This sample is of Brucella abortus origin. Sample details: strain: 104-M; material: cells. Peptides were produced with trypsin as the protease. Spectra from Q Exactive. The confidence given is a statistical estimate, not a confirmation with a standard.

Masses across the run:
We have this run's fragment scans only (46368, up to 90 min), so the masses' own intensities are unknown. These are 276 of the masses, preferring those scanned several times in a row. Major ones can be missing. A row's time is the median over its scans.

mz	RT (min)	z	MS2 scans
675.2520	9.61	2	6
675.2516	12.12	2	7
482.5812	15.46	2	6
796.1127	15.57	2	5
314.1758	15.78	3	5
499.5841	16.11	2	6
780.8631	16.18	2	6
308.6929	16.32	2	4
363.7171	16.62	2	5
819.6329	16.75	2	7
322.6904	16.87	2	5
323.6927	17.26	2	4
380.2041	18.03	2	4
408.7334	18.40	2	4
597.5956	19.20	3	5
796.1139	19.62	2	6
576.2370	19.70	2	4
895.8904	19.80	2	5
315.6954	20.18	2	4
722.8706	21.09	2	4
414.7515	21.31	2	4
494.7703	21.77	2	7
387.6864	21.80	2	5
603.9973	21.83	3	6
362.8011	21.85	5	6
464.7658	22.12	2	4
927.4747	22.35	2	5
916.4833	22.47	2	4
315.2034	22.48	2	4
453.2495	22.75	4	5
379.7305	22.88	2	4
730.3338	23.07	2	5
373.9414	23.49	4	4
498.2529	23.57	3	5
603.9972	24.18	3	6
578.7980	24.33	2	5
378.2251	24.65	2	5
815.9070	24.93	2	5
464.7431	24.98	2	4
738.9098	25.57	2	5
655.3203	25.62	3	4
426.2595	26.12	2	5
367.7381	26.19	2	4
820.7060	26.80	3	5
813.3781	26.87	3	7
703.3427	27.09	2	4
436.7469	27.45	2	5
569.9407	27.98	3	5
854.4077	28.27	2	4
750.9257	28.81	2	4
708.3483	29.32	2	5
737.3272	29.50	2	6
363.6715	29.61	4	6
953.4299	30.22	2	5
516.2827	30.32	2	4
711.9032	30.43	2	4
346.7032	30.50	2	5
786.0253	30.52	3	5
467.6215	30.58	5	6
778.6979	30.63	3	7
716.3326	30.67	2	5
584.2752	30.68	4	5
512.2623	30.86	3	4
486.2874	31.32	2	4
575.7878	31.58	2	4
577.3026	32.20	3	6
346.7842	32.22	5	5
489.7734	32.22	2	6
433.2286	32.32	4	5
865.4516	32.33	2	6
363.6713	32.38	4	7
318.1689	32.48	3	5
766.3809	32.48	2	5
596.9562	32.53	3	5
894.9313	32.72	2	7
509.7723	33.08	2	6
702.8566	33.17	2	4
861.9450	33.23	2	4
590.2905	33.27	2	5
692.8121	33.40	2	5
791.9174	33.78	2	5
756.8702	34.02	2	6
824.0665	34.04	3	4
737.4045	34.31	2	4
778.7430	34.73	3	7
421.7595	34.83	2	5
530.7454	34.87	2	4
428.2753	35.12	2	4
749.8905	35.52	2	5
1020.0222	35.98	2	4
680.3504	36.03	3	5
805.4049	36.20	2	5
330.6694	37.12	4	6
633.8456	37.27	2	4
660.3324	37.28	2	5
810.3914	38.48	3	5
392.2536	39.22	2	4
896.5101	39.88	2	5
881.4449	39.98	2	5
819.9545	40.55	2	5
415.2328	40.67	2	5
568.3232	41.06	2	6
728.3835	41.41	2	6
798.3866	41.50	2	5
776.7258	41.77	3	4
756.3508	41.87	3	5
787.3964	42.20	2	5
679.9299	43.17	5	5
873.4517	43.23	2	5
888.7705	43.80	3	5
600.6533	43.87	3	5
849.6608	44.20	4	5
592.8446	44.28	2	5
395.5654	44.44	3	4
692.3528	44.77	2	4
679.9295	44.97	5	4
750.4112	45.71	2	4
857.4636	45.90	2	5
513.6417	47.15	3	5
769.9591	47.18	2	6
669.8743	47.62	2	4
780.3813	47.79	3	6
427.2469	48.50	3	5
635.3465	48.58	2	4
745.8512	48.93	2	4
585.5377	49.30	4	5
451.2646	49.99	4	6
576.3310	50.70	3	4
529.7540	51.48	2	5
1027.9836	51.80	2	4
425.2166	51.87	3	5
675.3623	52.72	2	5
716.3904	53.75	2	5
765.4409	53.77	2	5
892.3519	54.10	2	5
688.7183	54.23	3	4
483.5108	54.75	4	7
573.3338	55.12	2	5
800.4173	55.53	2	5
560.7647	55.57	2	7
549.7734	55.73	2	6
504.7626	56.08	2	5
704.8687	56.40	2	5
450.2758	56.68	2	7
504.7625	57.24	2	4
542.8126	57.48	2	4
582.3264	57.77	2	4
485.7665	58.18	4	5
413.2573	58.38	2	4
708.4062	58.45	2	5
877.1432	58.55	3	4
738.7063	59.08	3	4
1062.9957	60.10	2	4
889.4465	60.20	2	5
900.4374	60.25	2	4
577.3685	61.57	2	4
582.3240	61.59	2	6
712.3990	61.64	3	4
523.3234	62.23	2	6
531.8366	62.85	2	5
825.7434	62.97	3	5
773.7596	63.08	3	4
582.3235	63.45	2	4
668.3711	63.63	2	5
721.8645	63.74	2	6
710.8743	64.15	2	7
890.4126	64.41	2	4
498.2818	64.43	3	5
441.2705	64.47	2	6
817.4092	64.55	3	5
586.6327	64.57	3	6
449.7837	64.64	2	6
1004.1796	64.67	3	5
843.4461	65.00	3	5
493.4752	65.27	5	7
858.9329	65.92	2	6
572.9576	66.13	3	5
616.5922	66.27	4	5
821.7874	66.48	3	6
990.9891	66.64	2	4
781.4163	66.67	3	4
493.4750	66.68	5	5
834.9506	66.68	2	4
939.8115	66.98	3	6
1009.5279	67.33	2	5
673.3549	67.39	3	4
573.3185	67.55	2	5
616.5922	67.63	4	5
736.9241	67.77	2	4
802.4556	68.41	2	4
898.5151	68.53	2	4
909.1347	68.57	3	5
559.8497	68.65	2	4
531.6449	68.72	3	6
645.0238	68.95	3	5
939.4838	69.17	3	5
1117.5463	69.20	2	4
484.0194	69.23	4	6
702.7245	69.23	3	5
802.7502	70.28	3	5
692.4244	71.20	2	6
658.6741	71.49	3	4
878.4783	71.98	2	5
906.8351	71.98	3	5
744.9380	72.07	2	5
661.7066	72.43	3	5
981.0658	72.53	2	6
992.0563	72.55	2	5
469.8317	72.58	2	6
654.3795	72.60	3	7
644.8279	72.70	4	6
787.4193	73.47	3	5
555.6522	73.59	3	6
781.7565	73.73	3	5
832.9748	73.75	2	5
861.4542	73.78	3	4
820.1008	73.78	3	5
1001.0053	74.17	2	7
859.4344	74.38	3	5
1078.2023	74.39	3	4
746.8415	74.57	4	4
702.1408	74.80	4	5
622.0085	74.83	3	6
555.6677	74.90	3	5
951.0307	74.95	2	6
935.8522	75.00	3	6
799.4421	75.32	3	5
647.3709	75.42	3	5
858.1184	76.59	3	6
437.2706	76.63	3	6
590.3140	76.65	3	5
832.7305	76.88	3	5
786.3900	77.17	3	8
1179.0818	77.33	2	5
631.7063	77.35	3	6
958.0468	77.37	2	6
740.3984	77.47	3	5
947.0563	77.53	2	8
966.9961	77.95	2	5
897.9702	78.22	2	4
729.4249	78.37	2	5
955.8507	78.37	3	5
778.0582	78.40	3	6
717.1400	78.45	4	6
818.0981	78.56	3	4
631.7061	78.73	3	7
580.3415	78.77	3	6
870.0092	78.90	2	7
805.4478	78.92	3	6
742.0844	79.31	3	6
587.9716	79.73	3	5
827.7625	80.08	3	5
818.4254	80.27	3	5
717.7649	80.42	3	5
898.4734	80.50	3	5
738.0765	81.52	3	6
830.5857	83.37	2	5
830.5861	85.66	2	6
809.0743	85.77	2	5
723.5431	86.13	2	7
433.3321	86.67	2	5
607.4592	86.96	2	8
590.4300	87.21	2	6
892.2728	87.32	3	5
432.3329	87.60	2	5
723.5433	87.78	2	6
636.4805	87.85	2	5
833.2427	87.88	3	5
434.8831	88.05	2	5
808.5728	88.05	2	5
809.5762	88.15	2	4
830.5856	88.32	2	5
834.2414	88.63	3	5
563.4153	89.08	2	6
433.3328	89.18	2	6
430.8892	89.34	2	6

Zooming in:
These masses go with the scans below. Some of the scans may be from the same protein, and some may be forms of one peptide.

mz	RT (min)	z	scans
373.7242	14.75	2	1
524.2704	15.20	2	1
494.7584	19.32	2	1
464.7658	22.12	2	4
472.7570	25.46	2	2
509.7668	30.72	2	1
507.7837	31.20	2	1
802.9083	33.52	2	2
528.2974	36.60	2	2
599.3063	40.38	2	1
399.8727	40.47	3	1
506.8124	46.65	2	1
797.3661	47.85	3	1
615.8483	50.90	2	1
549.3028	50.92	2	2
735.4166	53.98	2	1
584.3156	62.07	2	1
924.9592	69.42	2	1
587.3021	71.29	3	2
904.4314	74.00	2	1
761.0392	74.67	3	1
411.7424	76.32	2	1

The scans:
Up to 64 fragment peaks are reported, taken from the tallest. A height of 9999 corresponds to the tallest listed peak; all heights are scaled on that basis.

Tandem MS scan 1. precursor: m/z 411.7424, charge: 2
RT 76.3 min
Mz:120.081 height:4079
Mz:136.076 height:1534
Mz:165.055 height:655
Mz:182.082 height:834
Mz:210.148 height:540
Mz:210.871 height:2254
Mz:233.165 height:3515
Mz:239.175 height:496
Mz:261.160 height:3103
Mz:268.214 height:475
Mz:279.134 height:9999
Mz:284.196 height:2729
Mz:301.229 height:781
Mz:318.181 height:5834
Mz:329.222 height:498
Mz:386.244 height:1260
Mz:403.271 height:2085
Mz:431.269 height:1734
Suggested sequence: FLGLLPY
Probability correct: 0.98
Protein: Small ribosomal subunit protein bS18 (rpsR, Q57ER3)
Explained peaks: {"y2": 279.134, "b3": 318.181, "imm(F)": 120.081, "a2": 233.165, "b2": 261.160, "internal LGL": 284.196, "a4": 403.271, "b4": 431.269, "imm(Y)": 136.076, "y1": 182.082}

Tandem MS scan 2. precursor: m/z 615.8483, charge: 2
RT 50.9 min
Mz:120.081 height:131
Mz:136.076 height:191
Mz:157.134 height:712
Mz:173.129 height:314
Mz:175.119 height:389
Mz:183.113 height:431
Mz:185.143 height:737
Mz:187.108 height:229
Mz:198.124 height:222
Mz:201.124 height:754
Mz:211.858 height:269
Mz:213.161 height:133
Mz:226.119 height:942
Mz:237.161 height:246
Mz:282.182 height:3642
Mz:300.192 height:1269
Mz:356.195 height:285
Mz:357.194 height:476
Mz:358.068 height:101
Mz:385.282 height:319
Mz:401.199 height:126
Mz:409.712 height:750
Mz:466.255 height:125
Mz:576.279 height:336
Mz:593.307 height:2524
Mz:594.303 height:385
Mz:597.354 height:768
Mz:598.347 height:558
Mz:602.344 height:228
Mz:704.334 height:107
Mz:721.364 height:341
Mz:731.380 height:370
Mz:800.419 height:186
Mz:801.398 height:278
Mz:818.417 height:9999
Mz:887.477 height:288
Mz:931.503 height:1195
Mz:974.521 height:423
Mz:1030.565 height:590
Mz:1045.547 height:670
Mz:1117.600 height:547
Suggested sequence: ISVLPQPSFSR
Probability correct: 0.99
Protein: Probable queuosine precursor transporter (BruAb1_1989, Q57AP3)
Explained peaks: {"y7": 818.417, "b3-H2O": 282.182, "y5": 593.307, "b3": 300.192, "y8": 931.503, "internal PQ": 226.119, "b2": 201.124, "y7 2+": 409.712, "y9": 1030.565, "y10": 1117.600, "b2-H2O": 183.113, "y1": 175.119, "y6": 721.364, "y5-NH3": 576.279, "a2": 173.129, "y7-NH3": 801.398, "internal SV": 187.108, "internal PQ-CO": 198.124, "internal VL": 213.161, "imm(F)": 120.081, "y7-NH3 2+": 401.199, "y8 2+": 466.255, "y6-NH3": 704.334}

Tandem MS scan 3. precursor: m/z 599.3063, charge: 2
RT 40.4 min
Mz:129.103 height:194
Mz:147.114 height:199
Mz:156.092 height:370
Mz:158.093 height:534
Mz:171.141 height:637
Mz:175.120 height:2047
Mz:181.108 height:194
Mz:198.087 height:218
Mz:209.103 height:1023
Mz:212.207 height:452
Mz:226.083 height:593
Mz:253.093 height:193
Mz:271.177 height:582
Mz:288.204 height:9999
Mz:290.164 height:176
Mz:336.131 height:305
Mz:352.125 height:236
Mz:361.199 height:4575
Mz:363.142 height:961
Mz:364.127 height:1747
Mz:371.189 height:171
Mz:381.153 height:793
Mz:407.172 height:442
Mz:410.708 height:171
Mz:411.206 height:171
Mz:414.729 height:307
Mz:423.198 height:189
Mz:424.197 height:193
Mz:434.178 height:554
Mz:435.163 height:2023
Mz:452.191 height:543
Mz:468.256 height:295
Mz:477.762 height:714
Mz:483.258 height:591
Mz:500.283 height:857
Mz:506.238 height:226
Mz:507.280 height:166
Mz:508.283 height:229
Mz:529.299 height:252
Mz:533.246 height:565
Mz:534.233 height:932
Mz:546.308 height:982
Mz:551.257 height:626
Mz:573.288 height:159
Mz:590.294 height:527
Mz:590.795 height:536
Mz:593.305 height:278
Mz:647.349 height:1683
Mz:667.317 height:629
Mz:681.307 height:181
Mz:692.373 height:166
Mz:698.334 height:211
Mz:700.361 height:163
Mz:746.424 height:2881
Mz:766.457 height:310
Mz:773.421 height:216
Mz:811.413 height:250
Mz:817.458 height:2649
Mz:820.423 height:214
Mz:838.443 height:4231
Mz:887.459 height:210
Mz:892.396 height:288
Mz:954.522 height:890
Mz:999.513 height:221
Suggested sequence: QDHAVFPDIR
Probability correct: 0.99
Protein: Bifunctional enzyme IspD/IspF (ispDF, Q57D18)
Explained peaks: {"y2": 288.204, "y6": 746.424, "y7": 817.458, "y1": 175.120, "b4-NH3": 435.163, "b3-NH3": 364.127, "y5": 647.349, "internal HA": 209.103, "b3-H2O": 363.142, "b5-NH3": 534.233, "y8": 954.522, "y4": 500.283, "b3": 381.153, "y8 2+": 477.762, "b5": 551.257, "b2-H2O": 226.083, "y4-NH3": 483.258, "y2-NH3": 271.177, "b5-H2O": 533.246, "b4-H2O": 434.178, "b4": 452.191, "parent-NH3 2+": 590.795, "y1-NH3": 158.093, "parent-H2O 2+": 590.294, "b8-H2O": 892.396, "b6": 698.334, "internal HA-CO": 181.108, "a4": 424.197, "internal DH": 253.093, "internal DHAV": 423.198, "b6-NH3": 681.307}

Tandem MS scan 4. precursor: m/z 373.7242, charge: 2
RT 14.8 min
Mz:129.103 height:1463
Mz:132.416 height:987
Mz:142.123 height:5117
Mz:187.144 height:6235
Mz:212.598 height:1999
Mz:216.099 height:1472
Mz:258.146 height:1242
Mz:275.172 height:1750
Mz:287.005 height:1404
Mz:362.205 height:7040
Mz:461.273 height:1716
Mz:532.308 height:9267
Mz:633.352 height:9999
Suggested sequence: ITAVSQK
Probability correct: 0.99
Protein: Small ribosomal subunit protein bS18 (rpsR, Q57ER3)
Explained peaks: {"y6": 633.352, "y5": 532.308, "y3": 362.205, "a2": 187.144, "y2": 275.172, "y4": 461.273, "internal SQ": 216.099, "y1-H2O": 129.103, "y2-NH3": 258.146}

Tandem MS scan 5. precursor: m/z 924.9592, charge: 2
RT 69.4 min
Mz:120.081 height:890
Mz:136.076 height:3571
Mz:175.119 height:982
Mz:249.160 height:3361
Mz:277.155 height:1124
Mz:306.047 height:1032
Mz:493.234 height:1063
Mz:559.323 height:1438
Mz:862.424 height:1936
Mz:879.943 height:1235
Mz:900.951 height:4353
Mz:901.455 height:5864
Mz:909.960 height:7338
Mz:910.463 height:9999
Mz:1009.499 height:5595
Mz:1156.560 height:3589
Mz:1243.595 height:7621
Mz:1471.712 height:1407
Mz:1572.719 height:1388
Suggested sequence: IYTDLSFFTSDAEIAR
Probability correct: 0.99
Protein: Polyphosphate kinase (ppk, Q57E01)
Explained peaks: {"y11": 1243.595, "y9": 1009.499, "y10": 1156.560, "imm(Y)": 136.076, "a2": 249.160, "y8": 862.424, "y5": 559.323, "y13": 1471.712, "b2": 277.155, "b4": 493.234, "y1": 175.119, "imm(F)": 120.081}

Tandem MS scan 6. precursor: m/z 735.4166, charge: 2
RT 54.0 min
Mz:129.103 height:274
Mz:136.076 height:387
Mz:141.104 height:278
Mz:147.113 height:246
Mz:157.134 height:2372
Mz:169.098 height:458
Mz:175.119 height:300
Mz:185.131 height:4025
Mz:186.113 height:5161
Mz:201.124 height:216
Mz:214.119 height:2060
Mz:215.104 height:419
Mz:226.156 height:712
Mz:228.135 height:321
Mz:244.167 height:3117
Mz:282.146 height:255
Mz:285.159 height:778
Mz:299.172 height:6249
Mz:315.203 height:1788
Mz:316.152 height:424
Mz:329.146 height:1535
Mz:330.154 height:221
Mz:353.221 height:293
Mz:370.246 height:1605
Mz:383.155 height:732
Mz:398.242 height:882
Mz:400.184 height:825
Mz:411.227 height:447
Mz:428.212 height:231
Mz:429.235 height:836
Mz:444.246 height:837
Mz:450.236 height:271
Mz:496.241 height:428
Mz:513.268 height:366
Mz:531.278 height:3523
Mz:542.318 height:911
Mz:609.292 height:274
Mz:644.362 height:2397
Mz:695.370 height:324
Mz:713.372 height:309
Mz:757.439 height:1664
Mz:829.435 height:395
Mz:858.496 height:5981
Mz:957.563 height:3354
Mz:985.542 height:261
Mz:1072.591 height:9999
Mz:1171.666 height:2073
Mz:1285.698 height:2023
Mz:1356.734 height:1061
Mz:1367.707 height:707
Suggested sequence: IANVDVTLISEAPK
Probability correct: 0.99
Protein: Bifunctional enzyme IspD/IspF (ispDF, Q57D18)
Explained peaks: {"y10": 1072.591, "b3": 299.172, "y8": 858.496, "b2": 185.131, "y5": 531.278, "y9": 957.563, "y2": 244.167, "y6": 644.362, "a2": 157.134, "y11": 1171.666, "internal NV": 214.119, "y12": 1285.698, "y3": 315.203, "y7": 757.439, "a4": 370.246, "internal NVD": 329.146, "y13": 1356.734, "b4": 398.242, "y4": 444.246, "internal DVTL": 429.235, "internal ANVD": 400.184, "internal ANV": 285.159, "y2-H2O": 226.156, "internal AP": 169.098, "b5-NH3": 496.241, "internal DVT": 316.152, "internal VD": 215.104, "b5": 513.268, "b7-H2O": 695.370, "internal AP-CO": 141.104, "y1-H2O": 129.103, "b3-NH3": 282.146, "y1": 147.113, "internal NVDV": 428.212, "internal VT": 201.124}

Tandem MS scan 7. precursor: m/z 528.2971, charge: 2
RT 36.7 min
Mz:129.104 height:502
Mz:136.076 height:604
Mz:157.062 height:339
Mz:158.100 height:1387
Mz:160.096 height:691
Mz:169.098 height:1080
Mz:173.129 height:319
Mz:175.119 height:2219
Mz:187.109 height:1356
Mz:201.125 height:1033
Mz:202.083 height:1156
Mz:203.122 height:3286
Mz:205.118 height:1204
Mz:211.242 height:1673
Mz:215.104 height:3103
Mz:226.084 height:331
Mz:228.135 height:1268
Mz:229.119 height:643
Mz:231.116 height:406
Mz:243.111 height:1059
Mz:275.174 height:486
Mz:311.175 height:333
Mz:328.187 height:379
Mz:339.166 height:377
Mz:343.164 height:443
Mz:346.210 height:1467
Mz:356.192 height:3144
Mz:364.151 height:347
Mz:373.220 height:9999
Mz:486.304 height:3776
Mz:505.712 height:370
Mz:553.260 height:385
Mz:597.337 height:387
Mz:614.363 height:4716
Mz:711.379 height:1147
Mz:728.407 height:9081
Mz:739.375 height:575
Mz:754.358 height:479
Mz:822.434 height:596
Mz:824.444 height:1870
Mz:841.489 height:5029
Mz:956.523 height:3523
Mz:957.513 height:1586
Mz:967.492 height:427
Suggested sequence: VDINQIPTR
Probability correct: 0.99
Protein: Small ribosomal subunit protein bS18 (rpsR, Q57ER3)
Explained peaks: {"y3": 373.220, "y6": 728.407, "y7": 841.489, "y5": 614.363, "y4": 486.304, "y8": 956.523, "y3-NH3": 356.192, "b2": 215.104, "y1": 175.119, "a2": 187.109, "internal IN": 228.135, "y6-NH3": 711.379, "internal NQ": 243.111, "internal DI-CO": 201.125, "internal DI": 229.119, "internal DIN": 343.164, "y5-NH3": 597.337, "b5-NH3": 553.260, "b3": 328.187}

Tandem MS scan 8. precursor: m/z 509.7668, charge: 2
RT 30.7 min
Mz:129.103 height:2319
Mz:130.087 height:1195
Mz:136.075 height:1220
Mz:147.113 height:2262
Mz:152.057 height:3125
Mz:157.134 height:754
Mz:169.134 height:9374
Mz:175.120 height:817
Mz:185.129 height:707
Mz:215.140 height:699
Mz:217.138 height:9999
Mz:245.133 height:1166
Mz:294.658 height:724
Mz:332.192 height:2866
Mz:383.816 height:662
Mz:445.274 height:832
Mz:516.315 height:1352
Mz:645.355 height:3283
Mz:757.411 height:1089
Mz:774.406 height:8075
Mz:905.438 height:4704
Suggested sequence: IMEEALNAK
Probability correct: 0.99
Protein: Uncharacterized protein (BruAb1_0749, Q57E12)
Explained peaks: {"a2": 217.138, "y7": 774.406, "y8": 905.438, "y6": 645.355, "y3": 332.192, "y1-H2O": 129.103, "y1": 147.113, "y5": 516.315, "y1-NH3": 130.087, "b2": 245.133, "y4": 445.274, "internal AL-CO": 157.134, "internal AL": 185.129}

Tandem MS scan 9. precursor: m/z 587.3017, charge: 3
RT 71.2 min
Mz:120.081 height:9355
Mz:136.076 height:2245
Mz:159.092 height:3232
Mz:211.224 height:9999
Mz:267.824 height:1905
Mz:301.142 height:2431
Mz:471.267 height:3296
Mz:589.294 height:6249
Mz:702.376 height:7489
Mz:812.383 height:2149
Suggested sequence: TPQEQLDFVLEEVGR
Probability correct: 0.60
Protein: Polyphosphate kinase (ppk, Q57E01), if the peptide is right
Explained peaks: {"imm(F)": 120.081, "y6": 702.376, "y5": 589.294, "b7": 812.383}

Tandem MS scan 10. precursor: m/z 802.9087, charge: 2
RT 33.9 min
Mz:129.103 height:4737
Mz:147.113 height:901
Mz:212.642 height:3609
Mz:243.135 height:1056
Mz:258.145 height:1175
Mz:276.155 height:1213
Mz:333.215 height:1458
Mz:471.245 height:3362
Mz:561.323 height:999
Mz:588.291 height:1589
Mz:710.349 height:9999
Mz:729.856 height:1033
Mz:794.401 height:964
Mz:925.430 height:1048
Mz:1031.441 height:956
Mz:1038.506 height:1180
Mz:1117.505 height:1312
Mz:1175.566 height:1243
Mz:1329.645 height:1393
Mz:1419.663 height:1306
Suggested sequence: none found

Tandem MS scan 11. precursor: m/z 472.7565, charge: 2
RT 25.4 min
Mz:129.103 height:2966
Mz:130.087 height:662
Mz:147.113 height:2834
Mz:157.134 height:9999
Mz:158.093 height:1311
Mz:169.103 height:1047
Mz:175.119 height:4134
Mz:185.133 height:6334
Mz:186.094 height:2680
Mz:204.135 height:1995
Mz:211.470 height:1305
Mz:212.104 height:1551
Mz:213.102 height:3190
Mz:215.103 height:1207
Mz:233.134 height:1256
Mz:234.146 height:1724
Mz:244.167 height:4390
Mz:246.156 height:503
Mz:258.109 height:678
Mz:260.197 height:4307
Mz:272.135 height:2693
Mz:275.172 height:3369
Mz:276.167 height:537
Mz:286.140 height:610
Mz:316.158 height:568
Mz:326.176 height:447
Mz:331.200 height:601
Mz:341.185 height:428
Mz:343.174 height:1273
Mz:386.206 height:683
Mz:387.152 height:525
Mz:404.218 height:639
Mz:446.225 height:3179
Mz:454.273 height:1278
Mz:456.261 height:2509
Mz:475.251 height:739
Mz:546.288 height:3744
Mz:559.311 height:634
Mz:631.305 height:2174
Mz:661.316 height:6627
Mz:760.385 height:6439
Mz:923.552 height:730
Suggested sequence: ALVDAAEAGK
Probability correct: 0.99
Protein: Polyphosphate kinase (ppk, Q57E01)
Explained peaks: {"a2": 157.134, "y7": 661.316, "y8": 760.385, "y6": 546.288, "y3": 275.172, "y1-H2O": 129.103, "y1": 147.113, "y2": 204.135, "y5": 475.251, "y4-H2O": 386.206, "internal DAA": 258.109, "y1-NH3": 130.087, "y4": 404.218, "internal VDA": 286.140, "internal DAAE": 387.152}

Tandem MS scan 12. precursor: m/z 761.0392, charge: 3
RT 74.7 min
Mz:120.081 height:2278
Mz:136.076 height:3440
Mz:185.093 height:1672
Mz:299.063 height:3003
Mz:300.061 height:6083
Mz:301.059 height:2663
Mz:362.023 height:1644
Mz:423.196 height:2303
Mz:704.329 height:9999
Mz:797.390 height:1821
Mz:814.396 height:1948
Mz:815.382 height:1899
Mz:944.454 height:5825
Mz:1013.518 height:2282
Suggested sequence: DVAHIFNFITGYAQPAEEMK
Probability correct: 0.60
Protein: Polyphosphate kinase (ppk, Q57E01), if the peptide is right
Explained peaks: {"y6": 704.329, "b8": 944.454, "imm(Y)": 136.076, "b4": 423.196, "imm(F)": 120.081, "b7": 797.390}

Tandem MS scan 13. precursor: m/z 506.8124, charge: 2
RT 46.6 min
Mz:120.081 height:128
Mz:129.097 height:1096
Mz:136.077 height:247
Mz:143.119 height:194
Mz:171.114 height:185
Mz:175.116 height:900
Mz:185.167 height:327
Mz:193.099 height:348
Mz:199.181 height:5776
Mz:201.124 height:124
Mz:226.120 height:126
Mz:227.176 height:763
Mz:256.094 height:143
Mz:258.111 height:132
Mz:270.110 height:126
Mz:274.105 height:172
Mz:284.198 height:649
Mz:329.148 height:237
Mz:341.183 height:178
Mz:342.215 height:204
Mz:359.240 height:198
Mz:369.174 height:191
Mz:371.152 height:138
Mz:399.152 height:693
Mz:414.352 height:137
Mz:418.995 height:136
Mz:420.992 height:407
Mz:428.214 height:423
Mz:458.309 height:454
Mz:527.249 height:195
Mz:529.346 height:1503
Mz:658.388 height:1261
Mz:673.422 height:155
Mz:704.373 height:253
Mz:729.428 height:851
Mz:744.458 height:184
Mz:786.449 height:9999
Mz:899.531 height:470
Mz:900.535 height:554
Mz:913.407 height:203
Suggested sequence: LIGAEAVLAR
Probability correct: 0.99
Protein: Bifunctional enzyme IspD/IspF (ispDF, Q57D18)
Explained peaks: {"y8": 786.449, "a2": 199.181, "y5": 529.346, "y6": 658.388, "y7": 729.428, "b2": 227.176, "b3": 284.198, "y9": 899.531, "y4": 458.309, "internal GAEA": 329.148, "y3-NH3": 342.215, "y3": 359.240, "internal IG-CO": 143.119, "internal IG": 171.114, "internal GAE": 258.111}

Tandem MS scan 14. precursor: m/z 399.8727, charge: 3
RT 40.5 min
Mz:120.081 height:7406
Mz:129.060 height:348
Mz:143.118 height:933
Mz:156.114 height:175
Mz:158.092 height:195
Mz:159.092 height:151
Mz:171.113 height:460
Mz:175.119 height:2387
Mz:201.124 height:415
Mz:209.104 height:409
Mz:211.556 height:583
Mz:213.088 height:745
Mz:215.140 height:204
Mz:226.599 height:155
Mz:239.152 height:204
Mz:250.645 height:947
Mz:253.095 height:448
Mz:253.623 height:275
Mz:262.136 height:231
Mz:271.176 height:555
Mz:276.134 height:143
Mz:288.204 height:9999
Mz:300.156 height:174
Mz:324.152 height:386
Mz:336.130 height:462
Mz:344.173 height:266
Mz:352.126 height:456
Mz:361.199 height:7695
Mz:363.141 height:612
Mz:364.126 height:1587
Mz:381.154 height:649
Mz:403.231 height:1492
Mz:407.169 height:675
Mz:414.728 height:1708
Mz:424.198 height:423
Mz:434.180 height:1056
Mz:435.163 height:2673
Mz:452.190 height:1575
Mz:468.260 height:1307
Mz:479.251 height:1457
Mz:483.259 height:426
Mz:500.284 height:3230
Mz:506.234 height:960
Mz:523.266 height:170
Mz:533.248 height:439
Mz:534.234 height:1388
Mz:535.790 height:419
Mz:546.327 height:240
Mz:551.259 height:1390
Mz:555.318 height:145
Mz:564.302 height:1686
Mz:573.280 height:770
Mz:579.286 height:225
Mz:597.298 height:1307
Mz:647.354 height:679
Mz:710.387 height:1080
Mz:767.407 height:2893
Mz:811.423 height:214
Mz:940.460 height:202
Same neutral mass as scan 3, at another charge and at about the same time. Recurring here: that scan's b3, b4, b5, y1, y2, y4 and y5.
Suggested sequence: QDHAVFPDIR
Probability correct: 0.99
Protein: Bifunctional enzyme IspD/IspF (ispDF, Q57D18)
Explained peaks: {"y2": 288.204, "imm(F)": 120.081, "y4": 500.284, "b4-NH3": 435.163, "y1": 175.119, "b3-NH3": 364.126, "b4": 452.190, "y3": 403.231, "b5": 551.259, "b5-NH3": 534.234, "b4-H2O": 434.180, "y4 2+": 250.645, "internal AV-CO": 143.118, "internal PD": 213.088, "y5": 647.354, "b3": 381.154, "b3-H2O": 363.141, "y2-NH3": 271.176, "internal AV": 171.113, "internal DH": 253.095, "b5-H2O": 533.248, "y4-NH3": 483.259, "a4": 424.198, "internal HA": 209.104, "y1-NH3": 158.092, "a5": 523.266, "b4 2+": 226.599, "b5 2+": 276.134}

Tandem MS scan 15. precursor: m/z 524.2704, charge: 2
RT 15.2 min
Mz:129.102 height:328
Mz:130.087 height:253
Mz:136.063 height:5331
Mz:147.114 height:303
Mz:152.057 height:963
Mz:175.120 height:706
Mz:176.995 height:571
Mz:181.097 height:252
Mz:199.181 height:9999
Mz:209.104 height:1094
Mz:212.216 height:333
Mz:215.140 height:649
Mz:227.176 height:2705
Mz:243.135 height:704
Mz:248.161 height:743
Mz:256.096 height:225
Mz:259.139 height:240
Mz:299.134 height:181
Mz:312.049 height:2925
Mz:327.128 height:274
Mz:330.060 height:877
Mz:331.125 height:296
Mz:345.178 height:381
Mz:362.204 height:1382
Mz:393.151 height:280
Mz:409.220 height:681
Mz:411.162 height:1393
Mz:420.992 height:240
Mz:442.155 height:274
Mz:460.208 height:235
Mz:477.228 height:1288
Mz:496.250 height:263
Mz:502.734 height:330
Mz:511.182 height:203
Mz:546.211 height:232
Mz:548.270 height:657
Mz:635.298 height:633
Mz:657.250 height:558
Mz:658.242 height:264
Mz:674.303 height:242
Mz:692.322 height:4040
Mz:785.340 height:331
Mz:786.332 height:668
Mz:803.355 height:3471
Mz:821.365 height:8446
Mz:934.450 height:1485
Suggested sequence: IIEGSADNTK
Probability correct: 0.99
Protein: Bifunctional enzyme IspD/IspF (ispDF, Q57D18)
Explained peaks: {"a2": 199.181, "y8": 821.365, "y7": 692.322, "y8-H2O": 803.355, "b2": 227.176, "y9": 934.450, "y3": 362.204, "y4": 477.228, "y2": 248.161, "internal IE": 243.135, "y5": 548.270, "internal IE-CO": 215.140, "y6": 635.298, "y3-NH3": 345.178, "y1-H2O": 129.102, "y1": 147.114, "internal DNT": 331.125, "y1-NH3": 130.087, "y4-NH3": 460.208}

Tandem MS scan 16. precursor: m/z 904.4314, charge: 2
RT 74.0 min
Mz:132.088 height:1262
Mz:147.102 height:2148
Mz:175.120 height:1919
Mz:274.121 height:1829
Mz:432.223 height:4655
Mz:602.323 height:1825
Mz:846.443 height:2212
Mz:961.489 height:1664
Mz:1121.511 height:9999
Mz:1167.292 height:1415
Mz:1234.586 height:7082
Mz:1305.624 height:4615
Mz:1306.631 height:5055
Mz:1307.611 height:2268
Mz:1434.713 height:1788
Suggested sequence: AAMTQALC[+57.0215]DMLGIAADR
Probability correct: 0.99
Protein: Bifunctional enzyme IspD/IspF (ispDF, Q57D18)
Explained peaks: {"y10": 1121.511, "y11": 1234.586, "y12 isotope": 1306.631, "y4": 432.223, "y12": 1305.624, "y8": 846.443, "y1": 175.120, "b3": 274.121, "y6": 602.323, "y9": 961.489}

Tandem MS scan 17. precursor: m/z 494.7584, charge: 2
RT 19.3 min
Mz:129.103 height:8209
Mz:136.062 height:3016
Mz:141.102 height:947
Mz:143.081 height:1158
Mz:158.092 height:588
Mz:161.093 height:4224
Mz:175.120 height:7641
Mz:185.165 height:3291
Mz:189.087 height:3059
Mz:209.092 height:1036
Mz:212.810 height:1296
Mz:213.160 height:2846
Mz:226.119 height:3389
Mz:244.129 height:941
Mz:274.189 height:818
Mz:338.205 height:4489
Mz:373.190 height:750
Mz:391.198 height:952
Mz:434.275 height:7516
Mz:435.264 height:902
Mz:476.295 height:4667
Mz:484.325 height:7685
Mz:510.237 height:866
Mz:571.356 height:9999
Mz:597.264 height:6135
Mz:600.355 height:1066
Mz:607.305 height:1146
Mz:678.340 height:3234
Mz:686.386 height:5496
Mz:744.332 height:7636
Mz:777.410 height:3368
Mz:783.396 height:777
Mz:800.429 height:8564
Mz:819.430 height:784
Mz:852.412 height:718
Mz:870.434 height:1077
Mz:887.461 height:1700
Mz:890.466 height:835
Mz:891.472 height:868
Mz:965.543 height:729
Suggested sequence: TSNDSPIVR
Probability correct: 0.99
Protein: Polyphosphate kinase (ppk, Q57E01)
Explained peaks: {"y5": 571.356, "y7": 800.429, "y4": 484.325, "y1": 175.120, "y6": 686.386, "a2": 161.093, "internal IV-CO": 185.165, "b2": 189.087, "internal IV": 213.160, "y8": 887.461, "y8-NH3": 870.434, "y2": 274.189, "y7-NH3": 783.396, "y1-NH3": 158.092}

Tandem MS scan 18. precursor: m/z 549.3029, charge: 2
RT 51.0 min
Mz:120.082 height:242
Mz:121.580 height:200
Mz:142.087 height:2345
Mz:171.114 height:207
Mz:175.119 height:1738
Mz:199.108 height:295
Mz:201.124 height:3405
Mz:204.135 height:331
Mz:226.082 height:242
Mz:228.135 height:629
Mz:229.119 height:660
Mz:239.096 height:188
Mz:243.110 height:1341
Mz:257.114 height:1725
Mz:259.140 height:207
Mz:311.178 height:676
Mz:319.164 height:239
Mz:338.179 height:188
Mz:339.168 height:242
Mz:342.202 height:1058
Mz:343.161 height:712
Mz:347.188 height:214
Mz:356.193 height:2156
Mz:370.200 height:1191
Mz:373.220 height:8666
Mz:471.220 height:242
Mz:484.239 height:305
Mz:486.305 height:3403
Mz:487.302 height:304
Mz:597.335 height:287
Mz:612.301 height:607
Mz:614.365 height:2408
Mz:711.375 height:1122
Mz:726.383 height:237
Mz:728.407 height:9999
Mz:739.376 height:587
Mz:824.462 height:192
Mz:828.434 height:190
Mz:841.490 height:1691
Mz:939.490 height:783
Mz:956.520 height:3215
Relative to scan 7, this peptide measures about 42.01 Da heavier. The peaks in common include scan 7's y1, y3, y4, y5, y6, y7 and y8. Moved by the same mass: that scan's b2 to 257.114, b3 to 370.200.
Suggested sequence: [+42.0106]-VDINQIPTR
Probability correct: 0.99
Protein: Small ribosomal subunit protein bS18 (rpsR, Q57ER3)
Explained peaks: {"y6": 728.407, "y3": 373.220, "y4": 486.305, "y8": 956.520, "y5": 614.365, "b1": 142.087, "y3-NH3": 356.193, "y1": 175.119, "b2": 257.114, "y7": 841.490, "internal NQ": 243.110, "b3": 370.200, "y6-NH3": 711.375, "a3": 342.202, "y8-NH3": 939.490, "internal DIN": 343.161, "a2": 229.119, "internal IN": 228.135, "b5": 612.301, "b4": 484.239, "internal PT": 199.108, "y5-NH3": 597.335, "internal DINQ": 471.220, "internal PT-CO": 171.114, "y2-NH3": 259.140, "y7-NH3": 824.462}

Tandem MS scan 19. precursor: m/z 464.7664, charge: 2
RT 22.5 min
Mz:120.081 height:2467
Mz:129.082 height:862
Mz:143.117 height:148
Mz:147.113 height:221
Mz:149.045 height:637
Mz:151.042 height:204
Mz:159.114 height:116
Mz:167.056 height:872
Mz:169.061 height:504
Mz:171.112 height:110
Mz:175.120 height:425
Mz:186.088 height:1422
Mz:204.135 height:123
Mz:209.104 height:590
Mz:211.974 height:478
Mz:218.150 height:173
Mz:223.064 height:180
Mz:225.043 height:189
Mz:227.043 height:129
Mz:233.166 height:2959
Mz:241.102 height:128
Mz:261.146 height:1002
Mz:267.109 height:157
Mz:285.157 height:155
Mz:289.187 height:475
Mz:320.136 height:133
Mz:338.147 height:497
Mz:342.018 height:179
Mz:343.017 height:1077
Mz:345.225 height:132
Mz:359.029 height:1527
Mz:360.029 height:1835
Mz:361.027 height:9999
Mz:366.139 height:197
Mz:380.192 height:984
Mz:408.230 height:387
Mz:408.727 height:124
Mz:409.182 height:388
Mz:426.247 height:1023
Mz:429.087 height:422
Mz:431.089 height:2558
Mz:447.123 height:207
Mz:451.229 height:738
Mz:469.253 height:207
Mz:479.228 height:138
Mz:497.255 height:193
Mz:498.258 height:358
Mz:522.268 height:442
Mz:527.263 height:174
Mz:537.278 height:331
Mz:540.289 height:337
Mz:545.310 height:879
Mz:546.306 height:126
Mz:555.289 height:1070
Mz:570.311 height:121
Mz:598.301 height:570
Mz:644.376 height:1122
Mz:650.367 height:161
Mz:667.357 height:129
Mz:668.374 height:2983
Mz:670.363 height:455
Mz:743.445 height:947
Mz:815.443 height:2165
Suggested sequence: IFIEHAAK
Probability correct: 0.99
Protein: Bifunctional enzyme IspD/IspF (ispDF, Q57D18)
Explained peaks: {"y6": 668.374, "a2": 233.166, "imm(F)": 120.081, "y7": 815.443, "y5": 555.289, "y4": 426.247, "internal IEH": 380.192, "internal IEHA": 451.229, "internal EHA": 338.147, "y3": 289.187, "internal EHAA": 409.182, "y5-H2O": 537.278, "y1": 147.113, "internal FIEH": 527.263, "y2": 218.150, "y6-H2O": 650.367, "internal EHA-H2O": 320.136}
Further peaks fit a co-eluting peptide: GQVVAEAVR (2+, m/z 464.77): y1 175.120, b2 186.088, b3 285.157, y3 345.225, y6 644.376, y7 743.445

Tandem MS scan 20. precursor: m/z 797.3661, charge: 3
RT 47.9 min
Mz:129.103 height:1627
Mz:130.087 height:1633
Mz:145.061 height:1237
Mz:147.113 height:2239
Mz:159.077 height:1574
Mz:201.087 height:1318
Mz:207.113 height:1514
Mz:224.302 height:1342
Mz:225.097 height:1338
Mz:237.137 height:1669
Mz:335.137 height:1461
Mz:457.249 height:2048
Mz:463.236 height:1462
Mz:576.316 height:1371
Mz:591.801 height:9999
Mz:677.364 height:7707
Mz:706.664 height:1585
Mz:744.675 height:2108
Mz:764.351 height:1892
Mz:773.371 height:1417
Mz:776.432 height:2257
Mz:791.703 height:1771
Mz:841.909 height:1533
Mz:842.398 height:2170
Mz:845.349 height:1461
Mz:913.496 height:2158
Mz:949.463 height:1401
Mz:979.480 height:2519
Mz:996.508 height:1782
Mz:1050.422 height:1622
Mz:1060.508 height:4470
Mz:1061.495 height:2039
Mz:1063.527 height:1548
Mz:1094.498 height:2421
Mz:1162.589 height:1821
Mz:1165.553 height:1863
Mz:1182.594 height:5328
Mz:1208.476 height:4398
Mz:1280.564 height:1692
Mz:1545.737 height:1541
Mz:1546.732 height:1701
Suggested sequence: TGN[+0.9840]GYDVHSFEPGDHVTLC[+57.0215]GVK
Probability correct: 0.90
Protein: Bifunctional enzyme IspD/IspF (ispDF, Q57D18)
Explained peaks: {"y11 2+": 591.801, "y6": 677.364, "y11": 1182.594, "b11": 1208.476, "y7": 776.432, "y1": 147.113, "y8": 913.496, "y20 3+": 744.675, "y8 2+": 457.249, "y11-NH3": 1165.553, "y14 isotope": 1546.732, "internal VH": 237.137, "y1-NH3": 130.087, "y1-H2O": 129.103, "b2": 159.077, "y14": 1545.737, "y15 2+": 841.909, "y4": 463.236, "b8": 845.349, "y14 2+": 773.371, "y5": 576.316, "internal HS": 225.097}

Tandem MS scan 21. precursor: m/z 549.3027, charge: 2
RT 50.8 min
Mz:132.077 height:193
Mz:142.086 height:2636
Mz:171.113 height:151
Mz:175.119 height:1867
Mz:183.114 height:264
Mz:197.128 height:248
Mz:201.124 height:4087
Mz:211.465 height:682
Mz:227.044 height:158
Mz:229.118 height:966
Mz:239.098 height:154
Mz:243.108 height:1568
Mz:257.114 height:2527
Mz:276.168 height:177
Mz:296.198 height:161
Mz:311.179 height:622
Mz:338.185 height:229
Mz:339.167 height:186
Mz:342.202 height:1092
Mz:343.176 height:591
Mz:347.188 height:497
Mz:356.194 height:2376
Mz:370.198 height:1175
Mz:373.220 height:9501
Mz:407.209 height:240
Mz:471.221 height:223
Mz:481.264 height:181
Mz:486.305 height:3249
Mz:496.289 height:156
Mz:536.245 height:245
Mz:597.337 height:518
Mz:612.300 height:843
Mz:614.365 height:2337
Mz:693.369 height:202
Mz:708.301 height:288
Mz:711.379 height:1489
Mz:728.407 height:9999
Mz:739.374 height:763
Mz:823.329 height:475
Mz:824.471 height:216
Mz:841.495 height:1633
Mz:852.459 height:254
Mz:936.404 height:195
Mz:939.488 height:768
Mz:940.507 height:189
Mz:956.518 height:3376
The same precursor as scan 18 and at about the same time. Shared peaks include that scan's b5, y1, y3, y4, y5, y6, y7 and y8.
Suggested sequence: [+42.0106]-VDINQIPTR
Probability correct: 0.99
Protein: Small ribosomal subunit protein bS18 (rpsR, Q57ER3)
Explained peaks: {"y6": 728.407, "y3": 373.220, "y8": 956.518, "y4": 486.305, "b1": 142.086, "b2": 257.114, "y3-NH3": 356.194, "y5": 614.365, "y1": 175.119, "y7": 841.495, "internal NQ": 243.108, "y6-NH3": 711.379, "b3": 370.198, "a3": 342.202, "a2": 229.118, "b5": 612.300, "y8-NH3": 939.488, "y5-NH3": 597.337, "internal DINQ": 471.221, "y7-NH3": 824.471, "y2": 276.168}

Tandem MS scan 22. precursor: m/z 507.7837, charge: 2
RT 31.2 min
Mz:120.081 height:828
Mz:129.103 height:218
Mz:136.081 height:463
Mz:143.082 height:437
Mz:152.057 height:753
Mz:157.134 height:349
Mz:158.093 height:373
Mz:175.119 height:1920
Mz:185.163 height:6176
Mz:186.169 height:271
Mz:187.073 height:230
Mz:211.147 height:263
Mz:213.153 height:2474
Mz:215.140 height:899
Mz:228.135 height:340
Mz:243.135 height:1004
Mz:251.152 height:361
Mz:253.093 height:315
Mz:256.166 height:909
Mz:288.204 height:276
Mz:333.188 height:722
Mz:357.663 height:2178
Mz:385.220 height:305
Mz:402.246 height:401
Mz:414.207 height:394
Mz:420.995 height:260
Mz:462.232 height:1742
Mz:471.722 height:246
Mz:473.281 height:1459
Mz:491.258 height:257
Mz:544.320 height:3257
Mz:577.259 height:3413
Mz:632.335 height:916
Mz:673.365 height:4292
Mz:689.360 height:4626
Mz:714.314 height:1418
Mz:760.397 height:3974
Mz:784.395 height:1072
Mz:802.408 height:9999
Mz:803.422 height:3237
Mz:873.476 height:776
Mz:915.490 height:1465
Suggested sequence: VLEEAANIR
Probability correct: 0.99
Protein: Polyphosphate kinase (ppk, Q57E01)
Explained peaks: {"y7": 802.408, "a2": 185.163, "y6": 673.365, "y5": 544.320, "y1": 175.119, "y8": 915.490, "y4": 473.281, "y7-H2O": 784.395, "internal LE": 243.135, "internal LE-CO": 215.140, "internal AA": 143.082, "y3": 402.246, "y1-NH3": 158.093, "internal NI": 228.135, "y3-NH3": 385.220, "y2": 288.204}

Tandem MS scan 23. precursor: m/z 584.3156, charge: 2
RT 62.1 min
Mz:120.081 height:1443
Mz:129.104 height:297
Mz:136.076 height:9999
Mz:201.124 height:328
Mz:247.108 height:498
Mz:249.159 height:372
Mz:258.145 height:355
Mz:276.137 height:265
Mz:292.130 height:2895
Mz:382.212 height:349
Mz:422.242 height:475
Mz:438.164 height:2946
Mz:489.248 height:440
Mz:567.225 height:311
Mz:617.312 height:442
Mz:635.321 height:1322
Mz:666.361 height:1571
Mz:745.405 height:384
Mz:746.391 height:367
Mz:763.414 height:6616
Suggested sequence: AGYLPPFFQK
Probability correct: 0.90
Protein: Glutamate/gamma-aminobutyrate antiporter (BruAb2_0842, Q577E9)
Explained peaks: {"imm(Y)": 136.076, "y6": 763.414, "b3": 292.130, "y5": 666.361, "imm(F)": 120.081, "y3": 422.242, "internal PPFFQ": 617.312, "internal PPFF": 489.248, "b7": 746.391, "y2-NH3": 258.145, "y6 2+": 382.212, "y1-H2O": 129.104, "internal FQ": 276.137}

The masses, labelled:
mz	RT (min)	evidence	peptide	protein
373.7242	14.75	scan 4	ITAVSQK	rpsR
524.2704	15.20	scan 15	IIEGSADNTK	ispDF
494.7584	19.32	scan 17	TSNDSPIVR	ppk
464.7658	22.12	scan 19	IFIEHAAK	ispDF
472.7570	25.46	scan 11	ALVDAAEAGK	ppk
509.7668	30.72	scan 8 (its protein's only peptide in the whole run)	IMEEALNAK	Uncharacterized protein (Q57E12) (rests on one peptide)
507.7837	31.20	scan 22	VLEEAANIR	ppk
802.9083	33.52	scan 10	unassigned	-
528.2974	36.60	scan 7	VDINQIPTR	rpsR
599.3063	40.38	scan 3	QDHAVFPDIR	ispDF
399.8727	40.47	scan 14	QDHAVFPDIR	ispDF
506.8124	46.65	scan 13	LIGAEAVLAR	ispDF
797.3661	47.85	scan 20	TGN[+0.9840]GYDVHSFEPGDHVTLC[+57.0215]GVK	ispDF
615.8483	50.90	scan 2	ISVLPQPSFSR	Probable queuosine precursor transporter (Q57AP3)
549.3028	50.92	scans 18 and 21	[+42.0106]-VDINQIPTR	rpsR
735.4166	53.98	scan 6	IANVDVTLISEAPK	ispDF
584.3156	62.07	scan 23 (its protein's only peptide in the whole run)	AGYLPPFFQK	Glutamate/gamma-aminobutyrate antiporter (Q577E9) (rests on one peptide)
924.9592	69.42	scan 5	IYTDLSFFTSDAEIAR	ppk
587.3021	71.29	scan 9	TPQEQLDFVLEEVGR (uncertain)	ppk, if the peptide is right
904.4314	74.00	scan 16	AAMTQALC[+57.0215]DMLGIAADR	ispDF
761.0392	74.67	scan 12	DVAHIFNFITGYAQPAEEMK (uncertain)	ppk, if the peptide is right
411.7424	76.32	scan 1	FLGLLPY	rpsR

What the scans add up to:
- Scans 1, 4, 7, 18 and 21: 3 peptides of Small ribosomal subunit protein bS18 (rpsR, Q57ER3). These scans cover residues 2-10, 53-59 and 73-79 of its 82 residues.
- Scans 3, 6, 13, 14, 15, 16, 19 and 20: 7 peptides of Bifunctional enzyme IspD/IspF (ispDF, Q57D18). These scans cover residues 21-30, 196-205, 221-252, 303-310, 319-332 and 338-354 of its 390 residues.
- Scans 5, 11, 17 and 22: 4 peptides of Polyphosphate kinase (ppk, Q57E01). These scans cover residues 53-61, 403-421 and 494-509 of its 746 residues. Scans 9 and 12 may belong here too.